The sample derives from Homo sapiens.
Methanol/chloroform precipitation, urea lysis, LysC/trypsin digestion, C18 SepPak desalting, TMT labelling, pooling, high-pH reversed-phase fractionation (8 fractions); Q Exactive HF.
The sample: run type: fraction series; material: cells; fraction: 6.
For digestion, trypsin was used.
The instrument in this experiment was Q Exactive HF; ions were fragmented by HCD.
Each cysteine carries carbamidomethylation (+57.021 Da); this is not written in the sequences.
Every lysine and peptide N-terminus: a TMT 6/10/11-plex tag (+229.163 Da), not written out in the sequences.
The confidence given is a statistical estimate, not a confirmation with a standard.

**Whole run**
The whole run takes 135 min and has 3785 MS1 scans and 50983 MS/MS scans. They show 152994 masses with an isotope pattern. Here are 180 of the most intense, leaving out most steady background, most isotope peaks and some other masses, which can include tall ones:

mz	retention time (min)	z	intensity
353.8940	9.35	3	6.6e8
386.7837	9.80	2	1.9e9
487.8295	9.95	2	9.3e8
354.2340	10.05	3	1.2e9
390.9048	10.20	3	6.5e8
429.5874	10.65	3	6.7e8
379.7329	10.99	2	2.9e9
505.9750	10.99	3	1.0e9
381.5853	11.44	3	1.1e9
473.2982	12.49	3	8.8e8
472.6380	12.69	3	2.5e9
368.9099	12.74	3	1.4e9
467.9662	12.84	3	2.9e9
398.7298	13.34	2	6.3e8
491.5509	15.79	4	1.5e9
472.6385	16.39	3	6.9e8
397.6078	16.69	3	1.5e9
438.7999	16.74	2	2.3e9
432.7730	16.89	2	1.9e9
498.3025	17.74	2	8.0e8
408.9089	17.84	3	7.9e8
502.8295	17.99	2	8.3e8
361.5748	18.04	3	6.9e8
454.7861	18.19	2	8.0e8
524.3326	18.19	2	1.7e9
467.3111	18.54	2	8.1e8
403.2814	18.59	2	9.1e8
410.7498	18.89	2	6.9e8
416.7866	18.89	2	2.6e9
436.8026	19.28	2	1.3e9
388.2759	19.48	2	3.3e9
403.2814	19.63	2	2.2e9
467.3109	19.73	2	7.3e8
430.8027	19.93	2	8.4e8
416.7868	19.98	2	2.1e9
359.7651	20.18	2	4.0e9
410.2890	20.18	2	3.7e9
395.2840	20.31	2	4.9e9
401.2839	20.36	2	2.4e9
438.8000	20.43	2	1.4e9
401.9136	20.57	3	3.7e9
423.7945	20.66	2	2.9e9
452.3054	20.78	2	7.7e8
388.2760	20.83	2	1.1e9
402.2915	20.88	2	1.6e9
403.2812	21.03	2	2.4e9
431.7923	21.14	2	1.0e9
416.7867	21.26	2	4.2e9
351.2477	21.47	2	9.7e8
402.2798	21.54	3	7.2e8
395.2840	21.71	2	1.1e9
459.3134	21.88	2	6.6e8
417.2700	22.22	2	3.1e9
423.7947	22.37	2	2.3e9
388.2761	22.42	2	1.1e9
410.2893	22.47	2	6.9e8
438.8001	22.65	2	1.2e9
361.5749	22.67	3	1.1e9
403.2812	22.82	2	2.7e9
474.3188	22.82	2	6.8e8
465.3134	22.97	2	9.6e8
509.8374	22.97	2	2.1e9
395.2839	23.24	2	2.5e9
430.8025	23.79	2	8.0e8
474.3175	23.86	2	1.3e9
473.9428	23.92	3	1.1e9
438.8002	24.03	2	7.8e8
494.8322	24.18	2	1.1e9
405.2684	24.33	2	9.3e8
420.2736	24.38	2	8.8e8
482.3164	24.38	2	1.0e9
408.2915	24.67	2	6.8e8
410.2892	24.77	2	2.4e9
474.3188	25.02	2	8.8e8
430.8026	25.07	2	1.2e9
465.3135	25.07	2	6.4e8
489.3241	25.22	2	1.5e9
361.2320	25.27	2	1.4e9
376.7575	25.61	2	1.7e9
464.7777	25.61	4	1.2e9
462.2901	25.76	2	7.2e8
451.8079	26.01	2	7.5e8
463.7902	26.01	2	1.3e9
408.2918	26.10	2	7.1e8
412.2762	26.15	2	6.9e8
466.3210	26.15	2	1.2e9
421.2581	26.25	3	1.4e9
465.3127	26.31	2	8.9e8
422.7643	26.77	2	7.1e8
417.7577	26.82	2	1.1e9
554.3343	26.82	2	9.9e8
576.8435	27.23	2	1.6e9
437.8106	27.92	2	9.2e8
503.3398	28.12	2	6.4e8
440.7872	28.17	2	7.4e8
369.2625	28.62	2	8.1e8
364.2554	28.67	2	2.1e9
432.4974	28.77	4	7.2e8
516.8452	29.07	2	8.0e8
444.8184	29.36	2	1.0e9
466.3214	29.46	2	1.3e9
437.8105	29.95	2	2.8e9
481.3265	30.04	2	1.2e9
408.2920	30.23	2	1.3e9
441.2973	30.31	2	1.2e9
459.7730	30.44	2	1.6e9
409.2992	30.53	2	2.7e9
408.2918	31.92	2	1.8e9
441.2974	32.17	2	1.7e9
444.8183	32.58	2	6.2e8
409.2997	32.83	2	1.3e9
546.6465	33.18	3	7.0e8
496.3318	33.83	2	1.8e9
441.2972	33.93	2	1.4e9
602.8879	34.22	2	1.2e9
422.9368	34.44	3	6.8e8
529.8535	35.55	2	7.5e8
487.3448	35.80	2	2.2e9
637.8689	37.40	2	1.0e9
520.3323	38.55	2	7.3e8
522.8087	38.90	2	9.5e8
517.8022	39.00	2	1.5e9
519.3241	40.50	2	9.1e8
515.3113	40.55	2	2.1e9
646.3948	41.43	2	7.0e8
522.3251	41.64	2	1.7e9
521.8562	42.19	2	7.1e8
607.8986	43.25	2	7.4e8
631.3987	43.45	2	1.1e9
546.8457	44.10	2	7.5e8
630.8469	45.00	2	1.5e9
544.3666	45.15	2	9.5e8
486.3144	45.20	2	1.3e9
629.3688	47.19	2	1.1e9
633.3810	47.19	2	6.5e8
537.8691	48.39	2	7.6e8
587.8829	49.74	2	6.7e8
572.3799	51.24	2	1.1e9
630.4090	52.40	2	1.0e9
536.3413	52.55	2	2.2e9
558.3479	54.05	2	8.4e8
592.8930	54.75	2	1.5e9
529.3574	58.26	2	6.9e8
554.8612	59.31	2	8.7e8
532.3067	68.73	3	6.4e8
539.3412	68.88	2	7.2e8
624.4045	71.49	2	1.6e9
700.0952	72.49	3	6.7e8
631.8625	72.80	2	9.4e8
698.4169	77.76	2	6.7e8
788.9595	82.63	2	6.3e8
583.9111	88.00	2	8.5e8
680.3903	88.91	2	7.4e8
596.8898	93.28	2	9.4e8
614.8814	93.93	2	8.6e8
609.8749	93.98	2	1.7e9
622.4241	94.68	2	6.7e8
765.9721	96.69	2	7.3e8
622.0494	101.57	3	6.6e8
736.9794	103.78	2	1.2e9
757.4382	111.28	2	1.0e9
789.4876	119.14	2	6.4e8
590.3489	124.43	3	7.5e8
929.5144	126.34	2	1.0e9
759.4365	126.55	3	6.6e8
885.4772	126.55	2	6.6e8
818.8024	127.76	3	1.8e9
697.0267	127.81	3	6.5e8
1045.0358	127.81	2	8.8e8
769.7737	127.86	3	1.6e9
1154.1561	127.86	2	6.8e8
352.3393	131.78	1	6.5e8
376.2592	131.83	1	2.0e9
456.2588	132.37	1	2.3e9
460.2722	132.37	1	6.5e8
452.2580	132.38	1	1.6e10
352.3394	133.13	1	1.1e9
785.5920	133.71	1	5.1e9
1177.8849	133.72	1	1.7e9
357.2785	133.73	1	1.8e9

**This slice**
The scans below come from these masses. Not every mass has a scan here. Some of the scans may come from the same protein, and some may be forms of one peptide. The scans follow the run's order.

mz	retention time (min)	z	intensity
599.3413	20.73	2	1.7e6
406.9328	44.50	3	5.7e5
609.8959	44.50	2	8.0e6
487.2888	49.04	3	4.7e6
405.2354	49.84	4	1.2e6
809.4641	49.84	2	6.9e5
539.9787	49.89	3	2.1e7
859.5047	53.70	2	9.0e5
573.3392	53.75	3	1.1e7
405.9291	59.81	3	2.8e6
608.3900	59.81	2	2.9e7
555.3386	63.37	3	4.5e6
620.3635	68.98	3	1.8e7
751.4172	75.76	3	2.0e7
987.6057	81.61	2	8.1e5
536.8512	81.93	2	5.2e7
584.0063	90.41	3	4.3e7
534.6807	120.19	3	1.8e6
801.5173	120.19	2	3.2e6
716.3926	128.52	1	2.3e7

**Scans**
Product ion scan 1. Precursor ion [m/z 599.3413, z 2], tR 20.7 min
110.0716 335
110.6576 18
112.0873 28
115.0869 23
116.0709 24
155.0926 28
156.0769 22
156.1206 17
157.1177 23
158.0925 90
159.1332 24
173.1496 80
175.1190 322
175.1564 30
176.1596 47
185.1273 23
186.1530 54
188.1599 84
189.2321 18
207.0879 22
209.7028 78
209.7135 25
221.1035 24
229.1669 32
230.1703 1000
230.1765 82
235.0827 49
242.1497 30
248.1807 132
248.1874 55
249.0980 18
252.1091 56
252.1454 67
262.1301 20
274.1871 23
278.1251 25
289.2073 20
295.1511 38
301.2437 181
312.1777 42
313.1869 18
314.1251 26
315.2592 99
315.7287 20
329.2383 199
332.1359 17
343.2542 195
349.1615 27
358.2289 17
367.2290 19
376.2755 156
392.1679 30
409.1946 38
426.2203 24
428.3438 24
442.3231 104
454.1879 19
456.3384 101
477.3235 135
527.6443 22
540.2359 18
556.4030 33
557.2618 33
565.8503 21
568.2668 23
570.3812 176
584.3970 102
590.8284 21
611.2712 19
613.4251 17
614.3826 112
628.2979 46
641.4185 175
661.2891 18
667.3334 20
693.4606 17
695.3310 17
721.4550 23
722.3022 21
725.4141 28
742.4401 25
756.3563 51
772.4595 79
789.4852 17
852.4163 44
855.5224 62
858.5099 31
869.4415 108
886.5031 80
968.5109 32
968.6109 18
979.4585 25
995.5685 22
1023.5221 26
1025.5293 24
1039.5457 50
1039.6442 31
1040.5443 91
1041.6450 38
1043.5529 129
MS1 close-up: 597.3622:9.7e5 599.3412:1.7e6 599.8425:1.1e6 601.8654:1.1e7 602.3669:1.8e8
Assigned peaks: 175.1190 [y1], 312.1777 [y2], 426.2203 [y3], 557.2618 [y4], 628.2979 [y5], 756.3563 [y6], 869.4415 [y7], 329.2383 [b1], 442.3231 [b2], 570.3812 [b3], 641.4185 [b4], 772.4595 [b5], 886.5031 [b6], 158.0925 [y1-NH3], 295.1511 [y2-NH3], 409.1946 [y3-NH3], 540.2359 [y4-NH3], 611.2712 [y5-NH3], 852.4163 [y7-NH3], 301.2437 [a1], 613.4251 [a4], 858.5099 [a6], 590.8284 [p-NH3(2+)], 313.1869 [IQA internal], 454.1879 [AMNH internal], 110.0716 [H immonium], 112.0873 [R-NH3 immonium], 230.1703 [whole tag]
Proposed peptide: VIQAMNHR
Estimated probability: 0.99
Could also be: none found
From: DnaJ homolog subfamily C member 13 (DNAJC13, O75165)

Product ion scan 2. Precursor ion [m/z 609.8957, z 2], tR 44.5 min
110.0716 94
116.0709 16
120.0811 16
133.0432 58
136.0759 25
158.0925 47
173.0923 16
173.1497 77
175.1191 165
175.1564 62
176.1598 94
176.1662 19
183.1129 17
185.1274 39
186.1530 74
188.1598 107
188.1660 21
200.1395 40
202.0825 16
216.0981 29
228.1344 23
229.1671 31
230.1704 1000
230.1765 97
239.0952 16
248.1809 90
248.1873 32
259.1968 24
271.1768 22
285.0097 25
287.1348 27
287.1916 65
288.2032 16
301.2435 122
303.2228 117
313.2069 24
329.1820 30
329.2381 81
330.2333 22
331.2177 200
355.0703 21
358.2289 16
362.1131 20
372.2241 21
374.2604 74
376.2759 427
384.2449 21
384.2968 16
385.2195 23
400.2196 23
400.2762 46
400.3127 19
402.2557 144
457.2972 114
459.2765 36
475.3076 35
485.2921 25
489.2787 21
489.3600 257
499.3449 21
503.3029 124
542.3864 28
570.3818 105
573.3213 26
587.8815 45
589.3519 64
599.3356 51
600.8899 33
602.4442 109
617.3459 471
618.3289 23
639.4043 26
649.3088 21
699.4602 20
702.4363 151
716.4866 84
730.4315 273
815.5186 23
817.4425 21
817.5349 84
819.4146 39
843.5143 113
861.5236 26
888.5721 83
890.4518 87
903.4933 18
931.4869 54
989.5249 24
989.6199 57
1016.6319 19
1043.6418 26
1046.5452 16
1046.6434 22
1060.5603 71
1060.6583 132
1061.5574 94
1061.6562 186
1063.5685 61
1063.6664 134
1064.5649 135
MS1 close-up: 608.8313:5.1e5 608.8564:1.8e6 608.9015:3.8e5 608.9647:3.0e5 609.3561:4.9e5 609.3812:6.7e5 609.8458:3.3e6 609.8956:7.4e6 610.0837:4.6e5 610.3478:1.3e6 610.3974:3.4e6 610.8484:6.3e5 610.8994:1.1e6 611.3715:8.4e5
Assigned peaks: 376.2759 [y1], 489.3600 [y2], 602.4442 [y3], 716.4866 [y4], 817.5349 [y5], 888.5721 [y6], 331.2177 [b1], 402.2557 [b2], 503.3029 [b3], 617.3459 [b4], 730.4315 [b5], 843.5143 [b6], 699.4602 [y4-NH3], 384.2449 [b2-H2O], 485.2921 [b3-H2O], 599.3356 [b4-H2O], 303.2228 [a1], 374.2604 [a2], 475.3076 [a3], 589.3519 [a4], 702.4363 [a5], 815.5186 [a6], 600.8899 [p-H2O(2+)], 287.1348 [ATN internal], 329.1820 [TNL internal], 400.2196 [ATNL internal], 230.1704 [whole tag]
Proposed peptide: TATNLLK
Estimated probability: 0.85
Could also be: TATNIIK, 0.10
From: DnaJ homolog subfamily C member 13 (DNAJC13, O75165) (or a close relative)

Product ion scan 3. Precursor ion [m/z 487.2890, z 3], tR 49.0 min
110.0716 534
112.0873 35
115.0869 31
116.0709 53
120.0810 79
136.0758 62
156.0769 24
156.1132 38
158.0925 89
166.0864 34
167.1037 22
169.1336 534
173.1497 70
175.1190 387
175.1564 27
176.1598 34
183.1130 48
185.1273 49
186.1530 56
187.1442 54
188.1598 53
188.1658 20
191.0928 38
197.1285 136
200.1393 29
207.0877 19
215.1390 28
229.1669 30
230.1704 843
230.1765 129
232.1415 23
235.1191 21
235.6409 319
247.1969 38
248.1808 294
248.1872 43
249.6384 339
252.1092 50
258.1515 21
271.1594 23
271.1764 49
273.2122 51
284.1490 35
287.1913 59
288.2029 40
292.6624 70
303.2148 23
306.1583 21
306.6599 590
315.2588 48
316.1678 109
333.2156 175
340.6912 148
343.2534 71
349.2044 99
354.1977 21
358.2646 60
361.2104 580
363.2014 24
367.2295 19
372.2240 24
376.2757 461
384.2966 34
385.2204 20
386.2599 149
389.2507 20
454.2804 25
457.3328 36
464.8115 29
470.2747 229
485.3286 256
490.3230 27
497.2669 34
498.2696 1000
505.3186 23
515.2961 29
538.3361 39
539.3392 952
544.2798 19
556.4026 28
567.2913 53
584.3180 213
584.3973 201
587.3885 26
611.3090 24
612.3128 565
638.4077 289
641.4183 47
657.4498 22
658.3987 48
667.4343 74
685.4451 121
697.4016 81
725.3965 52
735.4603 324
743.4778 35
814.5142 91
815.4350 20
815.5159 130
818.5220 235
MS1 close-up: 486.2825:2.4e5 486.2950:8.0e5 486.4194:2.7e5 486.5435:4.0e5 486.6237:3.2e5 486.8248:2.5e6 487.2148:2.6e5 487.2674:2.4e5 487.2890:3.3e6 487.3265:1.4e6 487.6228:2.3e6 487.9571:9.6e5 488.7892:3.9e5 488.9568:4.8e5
Assigned peaks: 376.2757 [y1], 539.3392 [y2], 638.4077 [y3], 735.4603 [y4], 361.2104 [b1], 498.2696 [b2], 249.6384 [b2(2+)], 612.3128 [b3], 306.6599 [b3(2+)], 725.3965 [b4], 363.2014 [b4(2+)], 358.2646 [y1-H2O], 354.1977 [b4-H2O(2+)], 333.2156 [a1], 470.2747 [a2], 584.3180 [a3], 697.4016 [a4], 169.1336 [PV-CO internal], 197.1285 [PV internal], 252.1092 [HN internal], 110.0716 [H immonium], 136.0758 [Y immonium], 230.1704 [whole tag]
Proposed peptide: MHNIPVYK
Estimated probability: 0.99
Could also be: none found
From: Large ribosomal subunit protein mL49 (MRPL49, Q13405)

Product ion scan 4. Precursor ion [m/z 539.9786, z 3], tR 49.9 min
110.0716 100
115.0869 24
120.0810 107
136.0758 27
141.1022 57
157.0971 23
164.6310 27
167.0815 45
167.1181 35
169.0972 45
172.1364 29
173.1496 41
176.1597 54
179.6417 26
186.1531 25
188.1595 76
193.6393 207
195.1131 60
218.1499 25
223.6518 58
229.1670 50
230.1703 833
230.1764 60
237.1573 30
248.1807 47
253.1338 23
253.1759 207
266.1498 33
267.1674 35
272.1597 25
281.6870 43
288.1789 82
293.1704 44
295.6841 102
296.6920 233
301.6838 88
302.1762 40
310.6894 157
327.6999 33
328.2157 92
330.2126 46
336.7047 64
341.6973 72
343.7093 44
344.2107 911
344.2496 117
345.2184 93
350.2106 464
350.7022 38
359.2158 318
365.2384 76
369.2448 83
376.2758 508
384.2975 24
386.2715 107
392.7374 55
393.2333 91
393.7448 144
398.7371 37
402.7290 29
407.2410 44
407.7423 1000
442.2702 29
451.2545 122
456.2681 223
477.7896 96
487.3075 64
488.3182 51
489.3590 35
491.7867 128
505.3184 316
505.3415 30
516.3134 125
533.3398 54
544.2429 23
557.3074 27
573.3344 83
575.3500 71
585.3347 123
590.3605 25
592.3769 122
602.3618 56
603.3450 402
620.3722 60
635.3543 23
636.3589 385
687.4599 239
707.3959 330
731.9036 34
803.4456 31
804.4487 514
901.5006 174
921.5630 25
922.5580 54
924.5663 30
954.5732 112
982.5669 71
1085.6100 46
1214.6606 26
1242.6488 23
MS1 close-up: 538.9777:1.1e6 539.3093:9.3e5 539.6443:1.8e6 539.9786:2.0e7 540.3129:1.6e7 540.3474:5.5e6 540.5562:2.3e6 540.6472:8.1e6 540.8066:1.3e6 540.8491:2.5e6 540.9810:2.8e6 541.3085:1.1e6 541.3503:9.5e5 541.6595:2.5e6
Assigned peaks: 376.2758 [y1], 505.3184 [y2], 636.3589 [y3], 707.3959 [y4], 804.4487 [y5], 402.7290 [y5(2+)], 901.5006 [y6], 451.2545 [y6(2+)], 386.2715 [b1], 193.6393 [b1(2+)], 533.3398 [b2], 620.3722 [b3], 310.6894 [b3(2+)], 359.2158 [b4(2+)], 407.7423 [b5(2+)], 456.2681 [b6(2+)], 982.5669 [b7], 491.7867 [b7(2+)], 557.3074 [b8(2+)], 1242.6488 [b9], 487.3075 [y2-H2O], 516.3134 [b2-NH3], 602.3618 [b3-H2O], 603.3450 [b3-NH3], 301.6838 [b3-H2O(2+)], 302.1762 [b3-NH3(2+)], 350.2106 [b4-H2O(2+)], 350.7022 [b4-NH3(2+)], 398.7371 [b5-H2O(2+)], 505.3415 [a2], 592.3769 [a3], 954.5732 [a7], 1214.6606 [a9], 141.1022 [PA-CO internal], 167.1181 [PP-CO internal], 169.0972 [PA internal], 195.1131 [PP internal], 266.1498 [PPA internal], 120.0810 [F immonium], 230.1703 [whole tag]
Proposed peptide: RFSPPPAMEK
Estimated probability: 0.99
Could also be: none found
From: Pseudouridine-5'-phosphatase (PUDP, Q08623)

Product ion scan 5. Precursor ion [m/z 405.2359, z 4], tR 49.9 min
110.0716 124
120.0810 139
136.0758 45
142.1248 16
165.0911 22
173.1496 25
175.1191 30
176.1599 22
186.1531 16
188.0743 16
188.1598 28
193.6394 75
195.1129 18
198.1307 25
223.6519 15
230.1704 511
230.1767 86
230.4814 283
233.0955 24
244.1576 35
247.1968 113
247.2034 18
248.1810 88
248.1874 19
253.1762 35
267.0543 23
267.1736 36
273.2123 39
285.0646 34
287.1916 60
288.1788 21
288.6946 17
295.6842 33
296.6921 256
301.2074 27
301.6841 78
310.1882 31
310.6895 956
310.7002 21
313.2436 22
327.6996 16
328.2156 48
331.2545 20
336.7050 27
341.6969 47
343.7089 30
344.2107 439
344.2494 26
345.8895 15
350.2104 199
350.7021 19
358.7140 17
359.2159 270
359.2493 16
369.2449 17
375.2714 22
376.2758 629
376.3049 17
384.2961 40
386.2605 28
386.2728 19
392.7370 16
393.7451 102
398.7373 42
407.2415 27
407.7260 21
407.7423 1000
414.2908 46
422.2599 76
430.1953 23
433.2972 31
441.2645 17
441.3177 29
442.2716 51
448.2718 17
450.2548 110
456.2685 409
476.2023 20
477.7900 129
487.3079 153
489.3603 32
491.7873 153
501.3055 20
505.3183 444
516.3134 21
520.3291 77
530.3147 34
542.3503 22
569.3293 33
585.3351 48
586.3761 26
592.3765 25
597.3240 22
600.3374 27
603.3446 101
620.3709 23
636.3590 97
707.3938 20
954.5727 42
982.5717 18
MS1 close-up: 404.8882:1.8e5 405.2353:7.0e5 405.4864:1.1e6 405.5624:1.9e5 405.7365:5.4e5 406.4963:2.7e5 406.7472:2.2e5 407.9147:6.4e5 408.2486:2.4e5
The same neutral mass as scan 4, in a different charge state and at about the same time. Shared peaks include that scan's b5(2+), b6(2+), b7, b7(2+), y1, y2, y3 and y4.
Assigned peaks: 376.2758 [y1], 505.3183 [y2], 636.3590 [y3], 707.3938 [y4], 386.2728 [b1], 193.6394 [b1(2+)], 267.1736 [b2(2+)], 620.3709 [b3], 310.6895 [b3(2+)], 359.2159 [b4(2+)], 407.7423 [b5(2+)], 456.2685 [b6(2+)], 982.5717 [b7], 491.7873 [b7(2+)], 359.2493 [y1-NH3], 487.3079 [y2-H2O], 244.1576 [y2-H2O(2+)], 516.3134 [b2-NH3], 603.3446 [b3-NH3], 301.6841 [b3-H2O(2+)], 350.2104 [b4-H2O(2+)], 350.7021 [b4-NH3(2+)], 398.7373 [b5-H2O(2+)], 592.3765 [a3], 954.5727 [a7], 195.1129 [PP internal], 120.0810 [F immonium], 230.1704 [whole tag]
Proposed peptide: RFSPPPAMEK
Estimated probability: 0.99
Could also be: none found
From: Pseudouridine-5'-phosphatase (PUDP, Q08623)

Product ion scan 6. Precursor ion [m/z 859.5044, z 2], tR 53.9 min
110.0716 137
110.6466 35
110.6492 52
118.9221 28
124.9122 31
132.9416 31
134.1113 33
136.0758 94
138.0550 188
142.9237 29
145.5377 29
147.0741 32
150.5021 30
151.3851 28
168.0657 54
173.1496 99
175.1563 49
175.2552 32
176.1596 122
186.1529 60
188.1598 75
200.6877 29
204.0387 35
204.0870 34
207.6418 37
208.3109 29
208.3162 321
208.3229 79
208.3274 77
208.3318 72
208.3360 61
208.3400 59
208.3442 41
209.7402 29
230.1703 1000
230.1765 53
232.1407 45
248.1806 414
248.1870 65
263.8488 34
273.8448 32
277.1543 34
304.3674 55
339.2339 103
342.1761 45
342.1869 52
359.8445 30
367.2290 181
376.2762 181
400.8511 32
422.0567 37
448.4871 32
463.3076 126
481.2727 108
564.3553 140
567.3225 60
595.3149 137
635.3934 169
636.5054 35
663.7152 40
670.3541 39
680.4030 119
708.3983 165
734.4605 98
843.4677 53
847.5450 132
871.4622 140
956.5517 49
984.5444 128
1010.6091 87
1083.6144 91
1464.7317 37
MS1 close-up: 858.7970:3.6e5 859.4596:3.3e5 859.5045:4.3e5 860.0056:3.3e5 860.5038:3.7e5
Assigned peaks: 376.2762 [y1], 463.3076 [y2], 564.3553 [y3], 635.3934 [y4], 734.4605 [y5], 847.5450 [y6], 1010.6091 [y7], 367.2290 [b1], 481.2727 [b2], 595.3149 [b3], 708.3983 [b4], 871.4622 [b5], 984.5444 [b6], 1083.6144 [b7], 339.2339 [a1], 567.3225 [a3], 680.4030 [a4], 843.4677 [a5], 956.5517 [a6], 342.1761 [NNL internal], 110.0716 [H immonium], 136.0758 [Y immonium], 230.1703 [whole tag]
Proposed peptide: HNNLYLVATSK
Estimated probability: 0.99
Could also be: none found
From: AP-1 complex subunit mu-1 (AP1M1, Q9BXS5)

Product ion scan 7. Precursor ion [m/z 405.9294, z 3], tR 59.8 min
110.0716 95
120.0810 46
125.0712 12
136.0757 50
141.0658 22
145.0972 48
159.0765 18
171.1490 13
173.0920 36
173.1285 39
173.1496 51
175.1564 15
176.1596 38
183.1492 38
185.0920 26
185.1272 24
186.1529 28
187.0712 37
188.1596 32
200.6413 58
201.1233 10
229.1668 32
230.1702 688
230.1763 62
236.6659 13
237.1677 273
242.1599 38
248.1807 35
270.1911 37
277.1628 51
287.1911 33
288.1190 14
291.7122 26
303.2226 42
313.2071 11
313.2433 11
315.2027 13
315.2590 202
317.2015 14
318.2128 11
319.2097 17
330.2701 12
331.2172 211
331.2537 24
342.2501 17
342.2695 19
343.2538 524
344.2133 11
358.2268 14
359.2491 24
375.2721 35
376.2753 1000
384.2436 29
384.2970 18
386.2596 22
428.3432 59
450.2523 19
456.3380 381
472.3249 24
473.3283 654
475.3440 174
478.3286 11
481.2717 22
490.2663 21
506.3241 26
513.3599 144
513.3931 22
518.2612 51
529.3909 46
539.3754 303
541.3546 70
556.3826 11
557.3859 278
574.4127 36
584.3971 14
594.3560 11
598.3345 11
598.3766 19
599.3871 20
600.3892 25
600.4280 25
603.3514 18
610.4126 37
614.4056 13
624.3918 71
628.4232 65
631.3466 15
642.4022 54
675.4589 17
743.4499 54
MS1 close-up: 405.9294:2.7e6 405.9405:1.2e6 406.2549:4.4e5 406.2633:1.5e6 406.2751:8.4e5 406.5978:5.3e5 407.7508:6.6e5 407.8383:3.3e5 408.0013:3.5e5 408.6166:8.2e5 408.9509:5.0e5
Assigned peaks: 376.2753 [y1], 473.3283 [y2], 237.1677 [y2(2+)], 343.2538 [b1], 456.3380 [b2], 557.3859 [b3], 628.4232 [b4], 743.4499 [b5], 359.2491 [y1-NH3], 539.3754 [b3-H2O], 610.4126 [b4-H2O], 315.2590 [a1], 428.3432 [a2], 529.3909 [a3], 600.4280 [a4], 145.0972 [TA-CO internal], 159.0765 [AD-CO internal], 173.0920 [TA internal], 187.0712 [AD internal], 288.1190 [TAD internal], 230.1702 [whole tag]
Proposed peptide: LLTADPK
Estimated probability: 0.75
Could also be: IITADPK, 0.20
From: Succinate--CoA ligase [GDP-forming] subunit beta, mitochondrial (SUCLG2, Q96I99) (or a close relative)

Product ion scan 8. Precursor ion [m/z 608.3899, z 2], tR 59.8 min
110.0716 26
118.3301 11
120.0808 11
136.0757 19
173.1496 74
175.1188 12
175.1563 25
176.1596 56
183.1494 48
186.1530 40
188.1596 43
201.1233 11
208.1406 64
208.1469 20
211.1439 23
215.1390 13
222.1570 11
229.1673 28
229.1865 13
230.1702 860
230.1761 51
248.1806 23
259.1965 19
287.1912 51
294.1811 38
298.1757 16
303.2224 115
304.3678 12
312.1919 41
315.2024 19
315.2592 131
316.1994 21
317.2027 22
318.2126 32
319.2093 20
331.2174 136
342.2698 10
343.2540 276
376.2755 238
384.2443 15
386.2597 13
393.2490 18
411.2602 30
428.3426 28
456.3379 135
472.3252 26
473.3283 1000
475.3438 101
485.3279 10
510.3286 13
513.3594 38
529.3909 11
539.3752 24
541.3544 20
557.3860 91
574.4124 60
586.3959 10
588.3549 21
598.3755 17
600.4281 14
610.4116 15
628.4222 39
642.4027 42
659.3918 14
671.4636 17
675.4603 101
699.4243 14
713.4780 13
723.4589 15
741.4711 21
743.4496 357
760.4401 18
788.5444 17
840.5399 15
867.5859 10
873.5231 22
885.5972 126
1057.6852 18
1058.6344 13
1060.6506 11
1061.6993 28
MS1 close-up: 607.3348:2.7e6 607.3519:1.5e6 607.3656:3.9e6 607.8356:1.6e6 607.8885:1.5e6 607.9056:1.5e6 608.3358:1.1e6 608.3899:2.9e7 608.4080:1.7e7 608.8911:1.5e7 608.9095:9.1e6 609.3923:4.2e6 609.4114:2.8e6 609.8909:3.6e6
Assigned peaks: 376.2755 [y1], 473.3283 [y2], 588.3549 [y3], 659.3918 [y4], 760.4401 [y5], 873.5231 [y6], 343.2540 [b1], 456.3379 [b2], 557.3860 [b3], 628.4222 [b4], 743.4496 [b5], 539.3752 [b3-H2O], 610.4116 [b4-H2O], 315.2592 [a1], 428.3426 [a2], 529.3909 [a3], 600.4281 [a4], 215.1390 [LT internal], 230.1702 [whole tag]
Proposed peptide: LLTADPK
Estimated probability: 0.75
Could also be: IITADPK, 0.20
From: Succinate--CoA ligase [GDP-forming] subunit beta, mitochondrial (SUCLG2, Q96I99) (or a close relative)
Probable second peptide in the scan: TPITVVK, charge 2, m/z 608.41; its peaks: 475.3438 [y2], 541.3544 [b3], 574.4124 [y3], 642.4027 [b4], 675.4603 [y4], 741.4711 [b5], 788.5444 [y5], 840.5399 [b6], 885.5972 [y6]

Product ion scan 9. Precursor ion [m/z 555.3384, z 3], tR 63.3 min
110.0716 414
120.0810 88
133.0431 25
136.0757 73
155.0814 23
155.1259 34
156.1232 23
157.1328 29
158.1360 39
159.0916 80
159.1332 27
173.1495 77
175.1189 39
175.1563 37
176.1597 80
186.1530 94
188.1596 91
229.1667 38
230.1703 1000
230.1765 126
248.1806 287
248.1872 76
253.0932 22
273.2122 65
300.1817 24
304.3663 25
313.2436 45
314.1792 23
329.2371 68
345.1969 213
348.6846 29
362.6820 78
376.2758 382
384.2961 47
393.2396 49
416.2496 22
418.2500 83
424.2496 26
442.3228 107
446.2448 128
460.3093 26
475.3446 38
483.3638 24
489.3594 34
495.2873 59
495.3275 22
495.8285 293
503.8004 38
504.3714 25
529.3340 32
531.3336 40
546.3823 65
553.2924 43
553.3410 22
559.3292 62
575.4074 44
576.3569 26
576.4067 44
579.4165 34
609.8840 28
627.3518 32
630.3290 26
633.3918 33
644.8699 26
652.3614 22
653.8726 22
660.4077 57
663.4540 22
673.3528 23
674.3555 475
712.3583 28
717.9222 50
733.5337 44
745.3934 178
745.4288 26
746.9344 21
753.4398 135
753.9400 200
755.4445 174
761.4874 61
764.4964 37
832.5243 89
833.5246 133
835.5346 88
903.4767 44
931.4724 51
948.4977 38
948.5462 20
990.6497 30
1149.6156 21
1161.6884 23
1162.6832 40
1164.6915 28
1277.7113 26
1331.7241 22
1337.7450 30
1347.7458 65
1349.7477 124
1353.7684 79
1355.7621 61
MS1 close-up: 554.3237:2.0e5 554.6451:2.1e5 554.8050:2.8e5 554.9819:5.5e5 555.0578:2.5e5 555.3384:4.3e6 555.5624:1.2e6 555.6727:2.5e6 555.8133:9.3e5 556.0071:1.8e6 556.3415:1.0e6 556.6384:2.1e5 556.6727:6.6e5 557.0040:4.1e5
Assigned peaks: 376.2758 [y1], 733.5337 [y2], 460.3093 [y3(2+)], 990.6497 [y4], 495.8285 [y4(2+)], 553.3410 [y5(2+)], 609.8840 [y6(2+)], 660.4077 [y7(2+)], 345.1969 [b1], 446.2448 [b2], 559.3292 [b3], 674.3555 [b4], 745.3934 [b5], 931.4724 [b6], 644.8699 [b7(2+)], 418.2500 [a2], 531.3336 [a3], 903.4767 [a6], 159.0916 [W immonium], 230.1703 [whole tag]
Proposed peptide: DTLDAWKK
Estimated probability: 0.99
Could also be: none found
From: DnaJ homolog subfamily C member 13 (DNAJC13, O75165)

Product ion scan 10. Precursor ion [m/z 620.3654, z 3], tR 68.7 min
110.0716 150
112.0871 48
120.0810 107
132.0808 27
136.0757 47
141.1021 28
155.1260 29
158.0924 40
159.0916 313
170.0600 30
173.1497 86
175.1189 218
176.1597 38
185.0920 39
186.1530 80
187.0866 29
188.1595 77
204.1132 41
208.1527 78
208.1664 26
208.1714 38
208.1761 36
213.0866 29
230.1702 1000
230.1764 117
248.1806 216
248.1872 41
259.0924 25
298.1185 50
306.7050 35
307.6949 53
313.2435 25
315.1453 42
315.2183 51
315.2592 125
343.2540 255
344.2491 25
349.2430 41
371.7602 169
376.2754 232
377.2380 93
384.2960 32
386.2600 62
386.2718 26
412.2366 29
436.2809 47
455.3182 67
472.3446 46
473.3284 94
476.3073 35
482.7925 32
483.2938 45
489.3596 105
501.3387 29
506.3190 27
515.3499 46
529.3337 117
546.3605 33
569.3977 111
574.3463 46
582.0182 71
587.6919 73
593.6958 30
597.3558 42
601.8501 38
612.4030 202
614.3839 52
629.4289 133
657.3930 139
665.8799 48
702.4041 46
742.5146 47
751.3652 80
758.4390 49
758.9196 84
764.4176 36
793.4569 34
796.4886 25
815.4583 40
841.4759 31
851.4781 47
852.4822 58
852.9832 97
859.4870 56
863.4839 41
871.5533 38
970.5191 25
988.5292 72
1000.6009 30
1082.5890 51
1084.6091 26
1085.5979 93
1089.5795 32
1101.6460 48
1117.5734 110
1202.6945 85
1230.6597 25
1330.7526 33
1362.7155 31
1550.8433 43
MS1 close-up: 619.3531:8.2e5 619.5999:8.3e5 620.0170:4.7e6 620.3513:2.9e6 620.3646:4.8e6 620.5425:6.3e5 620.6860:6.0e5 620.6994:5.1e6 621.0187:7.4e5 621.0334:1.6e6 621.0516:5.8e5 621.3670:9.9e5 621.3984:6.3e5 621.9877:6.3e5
Assigned peaks: 175.1189 [y1], 629.4289 [y3], 315.2183 [y3(2+)], 742.5146 [y4], 371.7602 [y4(2+)], 871.5533 [y5], 436.2809 [y5(2+)], 1000.6009 [y6], 1101.6460 [y7], 1202.6945 [y8], 601.8501 [y8(2+)], 1330.7526 [y9], 665.8799 [y9(2+)], 758.9196 [y10(2+)], 343.2540 [b1], 529.3337 [b2], 657.3930 [b3], 758.4390 [b4], 859.4870 [b5], 988.5292 [b6], 1117.5734 [b7], 1230.6597 [b8], 158.0924 [y1-NH3], 515.3499 [y2-NH3], 612.4030 [y3-NH3], 306.7050 [y3-NH3(2+)], 841.4759 [b5-H2O], 970.5191 [b6-H2O], 315.2592 [a1], 501.3387 [a2], 1089.5795 [a7], 112.0871 [R-NH3 immonium], 159.0916 [W immonium], 230.1702 [whole tag]
Proposed peptide: LWQTTEEIPKR
Estimated probability: 0.99
Could also be: none found
From: Large ribosomal subunit protein mL37 (MRPL37, Q9BZE1)

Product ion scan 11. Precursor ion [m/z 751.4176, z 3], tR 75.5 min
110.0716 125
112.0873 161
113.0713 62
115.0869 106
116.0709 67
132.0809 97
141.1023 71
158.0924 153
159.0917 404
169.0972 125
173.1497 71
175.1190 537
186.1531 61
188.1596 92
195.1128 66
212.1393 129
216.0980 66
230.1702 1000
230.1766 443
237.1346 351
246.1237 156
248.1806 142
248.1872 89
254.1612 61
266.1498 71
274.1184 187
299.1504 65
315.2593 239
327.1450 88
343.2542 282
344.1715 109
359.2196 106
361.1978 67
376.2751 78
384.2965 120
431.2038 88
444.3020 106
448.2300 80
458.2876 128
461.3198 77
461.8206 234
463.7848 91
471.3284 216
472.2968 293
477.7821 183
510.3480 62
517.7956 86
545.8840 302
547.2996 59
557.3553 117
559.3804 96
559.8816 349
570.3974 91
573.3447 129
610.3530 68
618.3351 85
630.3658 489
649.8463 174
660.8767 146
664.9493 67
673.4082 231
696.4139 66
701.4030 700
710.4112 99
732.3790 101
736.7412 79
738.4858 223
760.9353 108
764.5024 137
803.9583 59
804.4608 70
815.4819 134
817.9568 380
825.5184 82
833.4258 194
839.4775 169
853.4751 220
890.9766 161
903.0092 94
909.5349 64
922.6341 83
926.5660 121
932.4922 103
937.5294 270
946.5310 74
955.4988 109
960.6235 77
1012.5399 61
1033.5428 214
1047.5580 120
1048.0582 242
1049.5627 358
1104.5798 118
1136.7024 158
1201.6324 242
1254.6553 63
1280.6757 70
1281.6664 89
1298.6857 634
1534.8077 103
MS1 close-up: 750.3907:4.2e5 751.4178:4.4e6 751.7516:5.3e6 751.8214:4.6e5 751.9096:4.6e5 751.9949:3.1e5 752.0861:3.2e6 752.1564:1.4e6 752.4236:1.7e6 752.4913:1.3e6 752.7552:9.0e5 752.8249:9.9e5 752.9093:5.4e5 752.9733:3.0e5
Assigned peaks: 175.1190 [y1], 361.1978 [y2], 448.2300 [y3], 547.2996 [y4], 618.3351 [y5], 732.3790 [y6], 833.4258 [y7], 932.4922 [y8], 1033.5428 [y9], 1104.5798 [y10], 1201.6324 [y11], 1298.6857 [y12], 649.8463 [y12(2+)], 890.9766 [y17(2+)], 955.4988 [y18(2+)], 343.2542 [b1], 472.2968 [b2], 573.3447 [b3], 630.3658 [b4], 701.4030 [b5], 477.7821 [b7(2+)], 610.3530 [b10(2+)], 660.8767 [b11(2+)], 710.4112 [b12(2+)], 760.9353 [b13(2+)], 817.9568 [b14(2+)], 853.4751 [b15(2+)], 903.0092 [b16(2+)], 946.5310 [b17(2+)], 158.0924 [y1-NH3], 344.1715 [y2-NH3], 431.2038 [y3-NH3], 1280.6757 [y12-H2O], 1281.6664 [y12-NH3], 1534.8077 [y14-NH3], 937.5294 [b7-NH3], 517.7956 [b8-NH3(2+)], 315.2593 [a1], 444.3020 [a2], 673.4082 [a5], 141.1023 [AP-CO internal], 169.0972 [AP internal], 195.1128 [PP internal], 216.0980 [TN internal], 246.1237 [SW-CO internal], 254.1612 [PR internal], 266.1498 [PPA internal], 274.1184 [SW internal], 112.0873 [R-NH3 immonium], 159.0917 [W immonium], 230.1702 [whole tag]
Proposed peptide: LETGAPRPPATVTNAVSWR
Estimated probability: 0.99
Could also be: none found
From: AP-1 complex subunit mu-1 (AP1M1, Q9BXS5)

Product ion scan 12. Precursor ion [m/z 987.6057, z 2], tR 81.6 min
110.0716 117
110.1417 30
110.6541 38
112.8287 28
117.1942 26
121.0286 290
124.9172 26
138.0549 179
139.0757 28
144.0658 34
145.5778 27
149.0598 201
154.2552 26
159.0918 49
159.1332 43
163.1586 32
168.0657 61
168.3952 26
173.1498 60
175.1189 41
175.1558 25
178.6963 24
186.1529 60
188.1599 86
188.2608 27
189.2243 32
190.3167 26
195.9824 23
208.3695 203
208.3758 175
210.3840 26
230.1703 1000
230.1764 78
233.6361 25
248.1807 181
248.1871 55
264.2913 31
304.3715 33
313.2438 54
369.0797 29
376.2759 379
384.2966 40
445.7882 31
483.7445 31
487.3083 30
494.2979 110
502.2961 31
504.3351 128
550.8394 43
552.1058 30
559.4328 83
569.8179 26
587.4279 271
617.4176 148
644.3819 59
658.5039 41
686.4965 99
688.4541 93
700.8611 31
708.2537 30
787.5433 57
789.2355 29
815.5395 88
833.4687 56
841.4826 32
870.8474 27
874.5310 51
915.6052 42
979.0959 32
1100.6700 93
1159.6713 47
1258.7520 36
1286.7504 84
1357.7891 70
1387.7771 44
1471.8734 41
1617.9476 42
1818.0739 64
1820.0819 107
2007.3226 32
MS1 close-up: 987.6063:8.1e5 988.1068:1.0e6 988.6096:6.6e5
Assigned peaks: 376.2759 [y1], 504.3351 [y2], 617.4176 [y3], 688.4541 [y4], 874.5310 [y5], 1159.6713 [y8], 1387.7771 [y10], 587.4279 [b1], 686.4965 [b2], 815.5395 [b3], 494.2979 [b5(2+)], 1100.6700 [b6], 550.8394 [b6(2+)], 1286.7504 [b7], 1357.7891 [b8], 487.3083 [y2-NH3], 559.4328 [a1], 658.5039 [a2], 787.5433 [a3], 1258.7520 [a7], 979.0959 [p-NH3(2+)], 159.0918 [W immonium], 230.1703 [whole tag]
Proposed peptide: KVEGDIWALQK
Estimated probability: 0.99
Could also be: none found
From: Large ribosomal subunit protein mL49 (MRPL49, Q13405)

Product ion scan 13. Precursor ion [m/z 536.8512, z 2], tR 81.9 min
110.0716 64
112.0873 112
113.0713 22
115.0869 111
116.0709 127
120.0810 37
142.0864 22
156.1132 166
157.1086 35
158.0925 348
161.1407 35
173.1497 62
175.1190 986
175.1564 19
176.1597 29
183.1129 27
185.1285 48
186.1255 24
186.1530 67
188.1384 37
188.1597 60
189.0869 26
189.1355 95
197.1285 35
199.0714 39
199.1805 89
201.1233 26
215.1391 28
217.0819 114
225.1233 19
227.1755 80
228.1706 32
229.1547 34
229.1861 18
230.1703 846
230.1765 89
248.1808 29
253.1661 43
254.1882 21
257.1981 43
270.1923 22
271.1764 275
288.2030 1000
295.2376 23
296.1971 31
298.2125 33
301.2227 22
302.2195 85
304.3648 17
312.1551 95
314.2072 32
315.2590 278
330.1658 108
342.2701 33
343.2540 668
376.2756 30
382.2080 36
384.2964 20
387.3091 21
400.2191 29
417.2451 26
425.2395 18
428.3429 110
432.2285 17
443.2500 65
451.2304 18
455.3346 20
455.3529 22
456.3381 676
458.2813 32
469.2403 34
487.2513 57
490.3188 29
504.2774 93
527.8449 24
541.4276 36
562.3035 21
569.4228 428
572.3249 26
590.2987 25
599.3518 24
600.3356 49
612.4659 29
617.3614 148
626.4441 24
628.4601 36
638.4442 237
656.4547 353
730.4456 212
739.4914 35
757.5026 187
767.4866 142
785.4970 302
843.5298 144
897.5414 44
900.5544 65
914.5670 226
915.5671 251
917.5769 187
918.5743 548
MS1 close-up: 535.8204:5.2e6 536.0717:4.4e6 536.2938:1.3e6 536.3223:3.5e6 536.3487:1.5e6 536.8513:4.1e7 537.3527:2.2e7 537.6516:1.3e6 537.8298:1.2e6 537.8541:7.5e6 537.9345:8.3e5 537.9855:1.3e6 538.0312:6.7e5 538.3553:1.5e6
Assigned peaks: 175.1190 [y1], 288.2030 [y2], 417.2451 [y3], 504.2774 [y4], 617.3614 [y5], 730.4456 [y6], 343.2540 [b1], 456.3381 [b2], 569.4228 [b3], 656.4547 [b4], 785.4970 [b5], 157.1086 [y1-H2O], 158.0925 [y1-NH3], 270.1923 [y2-H2O], 271.1764 [y2-NH3], 400.2191 [y3-NH3], 487.2513 [y4-NH3], 599.3518 [y5-H2O], 600.3356 [y5-NH3], 638.4442 [b4-H2O], 767.4866 [b5-H2O], 315.2590 [a1], 428.3429 [a2], 541.4276 [a3], 628.4601 [a4], 757.5026 [a5], 527.8449 [p-H2O(2+)], 183.1129 [IS-H2O internal], 189.0869 [SE-CO internal], 199.0714 [SE-H2O internal], 199.1805 [II-CO internal], 201.1233 [IS internal], 217.0819 [SE internal], 227.1755 [II internal], 296.1971 [IIS-H2O internal], 312.1551 [ISE-H2O internal], 314.2072 [IIS internal], 330.1658 [ISE internal], 443.2500 [IISE internal], 112.0873 [R-NH3 immonium], 230.1703 [whole tag]
Proposed peptide: LIISELR
Estimated probability: 0.99
Could also be: none found
From: Inositol monophosphatase 2 (IMPA2, O14732) (or a close relative)

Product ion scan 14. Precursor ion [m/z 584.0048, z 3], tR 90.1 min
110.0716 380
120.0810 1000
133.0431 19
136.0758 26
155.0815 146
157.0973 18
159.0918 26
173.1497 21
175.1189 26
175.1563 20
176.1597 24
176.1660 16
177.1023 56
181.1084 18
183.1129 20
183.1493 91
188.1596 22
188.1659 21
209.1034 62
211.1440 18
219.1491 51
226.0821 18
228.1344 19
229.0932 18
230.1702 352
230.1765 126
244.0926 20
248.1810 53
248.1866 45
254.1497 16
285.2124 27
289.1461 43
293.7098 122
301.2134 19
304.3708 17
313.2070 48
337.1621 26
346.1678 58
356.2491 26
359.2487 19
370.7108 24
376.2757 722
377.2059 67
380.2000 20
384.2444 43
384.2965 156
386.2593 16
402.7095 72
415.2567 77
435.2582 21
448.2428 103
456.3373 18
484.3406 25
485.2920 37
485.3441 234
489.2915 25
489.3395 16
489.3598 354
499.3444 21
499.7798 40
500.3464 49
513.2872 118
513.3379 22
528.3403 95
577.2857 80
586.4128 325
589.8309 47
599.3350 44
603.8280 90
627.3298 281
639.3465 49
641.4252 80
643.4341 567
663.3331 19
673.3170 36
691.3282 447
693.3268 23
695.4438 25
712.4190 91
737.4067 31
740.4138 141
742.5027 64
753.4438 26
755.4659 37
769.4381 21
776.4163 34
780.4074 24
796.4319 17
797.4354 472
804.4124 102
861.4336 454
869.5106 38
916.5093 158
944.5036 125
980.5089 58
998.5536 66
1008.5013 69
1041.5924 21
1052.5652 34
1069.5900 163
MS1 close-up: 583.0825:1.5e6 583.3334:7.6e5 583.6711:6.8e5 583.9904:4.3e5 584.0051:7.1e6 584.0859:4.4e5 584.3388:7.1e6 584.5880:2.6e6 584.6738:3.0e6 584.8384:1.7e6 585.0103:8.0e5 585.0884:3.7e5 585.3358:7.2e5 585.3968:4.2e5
Assigned peaks: 376.2757 [y1], 489.3598 [y2], 586.4128 [y3], 293.7098 [y3(2+)], 643.4341 [y4], 742.5027 [y5], 377.2059 [b1], 448.2428 [b2], 577.2857 [b3], 691.3282 [b4], 804.4124 [b5], 861.4336 [b6], 1008.5013 [b7], 359.2487 [y1-NH3], 384.2444 [b2-CH4SO], 513.2872 [b3-CH4SO], 627.3298 [b4-CH4SO], 673.3170 [b4-H2O], 740.4138 [b5-CH4SO], 797.4354 [b6-CH4SO], 944.5036 [b7-CH4SO], 663.3331 [a4], 776.4163 [a5], 980.5089 [a7], 155.0815 [GP internal], 157.0973 [VG internal], 183.1493 [PL-CO internal], 211.1440 [PL internal], 226.0821 [EN-H2O internal], 228.1344 [NL internal], 244.0926 [EN internal], 254.1497 [VGP internal], 120.0810 [F immonium], 230.1702 [whole tag]
Proposed peptide: M[+15.9949]AENLGFVGPLK
Estimated probability: 0.99
Could also be: none found
From: Succinate--CoA ligase [GDP-forming] subunit beta, mitochondrial (SUCLG2, Q96I99)

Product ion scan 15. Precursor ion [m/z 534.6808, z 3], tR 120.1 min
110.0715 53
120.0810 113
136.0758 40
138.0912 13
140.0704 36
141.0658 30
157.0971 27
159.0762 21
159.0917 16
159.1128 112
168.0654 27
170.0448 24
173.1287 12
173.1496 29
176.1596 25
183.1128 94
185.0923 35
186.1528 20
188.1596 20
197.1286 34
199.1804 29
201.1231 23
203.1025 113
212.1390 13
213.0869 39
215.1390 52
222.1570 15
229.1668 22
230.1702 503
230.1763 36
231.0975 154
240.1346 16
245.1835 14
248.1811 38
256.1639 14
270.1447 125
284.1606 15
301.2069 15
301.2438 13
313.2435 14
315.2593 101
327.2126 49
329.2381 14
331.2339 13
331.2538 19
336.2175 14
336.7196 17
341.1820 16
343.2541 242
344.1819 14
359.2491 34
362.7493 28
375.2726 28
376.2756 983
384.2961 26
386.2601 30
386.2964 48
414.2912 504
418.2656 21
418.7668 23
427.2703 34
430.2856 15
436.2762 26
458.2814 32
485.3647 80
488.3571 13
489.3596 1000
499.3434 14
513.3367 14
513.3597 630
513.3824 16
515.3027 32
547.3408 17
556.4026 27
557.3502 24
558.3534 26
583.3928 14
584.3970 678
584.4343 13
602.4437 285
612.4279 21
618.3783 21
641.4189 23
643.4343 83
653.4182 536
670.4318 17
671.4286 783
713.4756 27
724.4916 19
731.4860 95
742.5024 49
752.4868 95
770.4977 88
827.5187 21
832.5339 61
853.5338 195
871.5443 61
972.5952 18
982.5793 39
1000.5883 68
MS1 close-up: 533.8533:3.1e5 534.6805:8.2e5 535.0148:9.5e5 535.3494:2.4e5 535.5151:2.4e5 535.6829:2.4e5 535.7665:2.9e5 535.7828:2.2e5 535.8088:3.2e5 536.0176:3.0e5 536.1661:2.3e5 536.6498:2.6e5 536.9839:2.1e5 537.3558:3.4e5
Assigned peaks: 376.2756 [y1], 489.3596 [y2], 245.1835 [y2(2+)], 602.4437 [y3], 731.4860 [y4], 832.5339 [y5], 343.2541 [b1], 414.2912 [b2], 513.3597 [b3], 584.3970 [b4], 671.4286 [b5], 770.4977 [b6], 871.5443 [b7], 1000.5883 [b8], 359.2491 [y1-NH3], 584.4343 [y3-H2O], 713.4756 [y4-H2O], 653.4182 [b5-H2O], 752.4868 [b6-H2O], 853.5338 [b7-H2O], 982.5793 [b8-H2O], 315.2593 [a1], 386.2964 [a2], 485.3647 [a3], 556.4026 [a4], 643.4343 [a5], 742.5024 [a6], 972.5952 [a8], 141.0658 [AS-H2O internal], 159.0762 [AS internal], 173.1287 [VT-CO internal], 183.1128 [VT-H2O internal], 201.1231 [VT internal], 203.1025 [TE-CO internal], 213.0869 [TE-H2O internal], 231.0975 [TE internal], 344.1819 [TEI internal], 230.1702 [whole tag]
Proposed peptide: LAVASVTEILK
Estimated probability: 0.99
Could also be: none found
From: DnaJ homolog subfamily C member 13 (DNAJC13, O75165)

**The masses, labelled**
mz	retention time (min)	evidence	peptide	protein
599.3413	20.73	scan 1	VIQAMNHR	DNAJC13
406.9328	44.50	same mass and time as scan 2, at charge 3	TATNLLK	DNAJC13 (or a close relative)
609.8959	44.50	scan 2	TATNLLK	DNAJC13 (or a close relative)
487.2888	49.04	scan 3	MHNIPVYK	MRPL49
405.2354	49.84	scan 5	RFSPPPAMEK	PUDP
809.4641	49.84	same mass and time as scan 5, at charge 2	RFSPPPAMEK	PUDP
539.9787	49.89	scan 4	RFSPPPAMEK	PUDP
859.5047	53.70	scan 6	HNNLYLVATSK	AP1M1
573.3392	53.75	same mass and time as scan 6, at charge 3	HNNLYLVATSK	AP1M1
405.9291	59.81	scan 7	LLTADPK (I or L uncertain)	SUCLG2 (or a close relative)
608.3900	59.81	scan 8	LLTADPK (I or L uncertain)	SUCLG2 (or a close relative)
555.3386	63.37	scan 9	DTLDAWKK	DNAJC13
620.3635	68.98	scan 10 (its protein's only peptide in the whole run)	LWQTTEEIPKR	MRPL37 (rests on one peptide)
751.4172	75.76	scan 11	LETGAPRPPATVTNAVSWR	AP1M1
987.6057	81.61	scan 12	KVEGDIWALQK	MRPL49
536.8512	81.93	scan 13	LIISELR	IMPA2 (or a close relative)
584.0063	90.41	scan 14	M[+15.9949]AENLGFVGPLK	SUCLG2
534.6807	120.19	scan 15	LAVASVTEILK	DNAJC13
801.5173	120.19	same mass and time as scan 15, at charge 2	LAVASVTEILK	DNAJC13
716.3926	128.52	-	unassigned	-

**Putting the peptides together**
- Scans 1, 2, 9 and 15: 4 peptides of DnaJ homolog subfamily C member 13 (DNAJC13, O75165). These scans cover residues 647-653, 1281-1288, 1621-1631 and 2054-2061 of its 2243 residues. 1 of the peptides could also come from a close relative.
- Scans 3 and 12: 2 peptides of Large ribosomal subunit protein mL49 (MRPL49, Q13405). These scans cover residues 91-98 and 112-122 of its 166 residues.
- Scans 6 and 11: 2 peptides of AP-1 complex subunit mu-1 (AP1M1, Q9BXS5). These scans cover residues 62-72 and 142-160 of its 423 residues.
- Scans 7, 8 and 14: 2 peptides of Succinate--CoA ligase [GDP-forming] subunit beta, mitochondrial (SUCLG2, Q96I99). These scans cover residues 207-218 and 348-354 of its 432 residues. 1 of the peptides could also come from a close relative.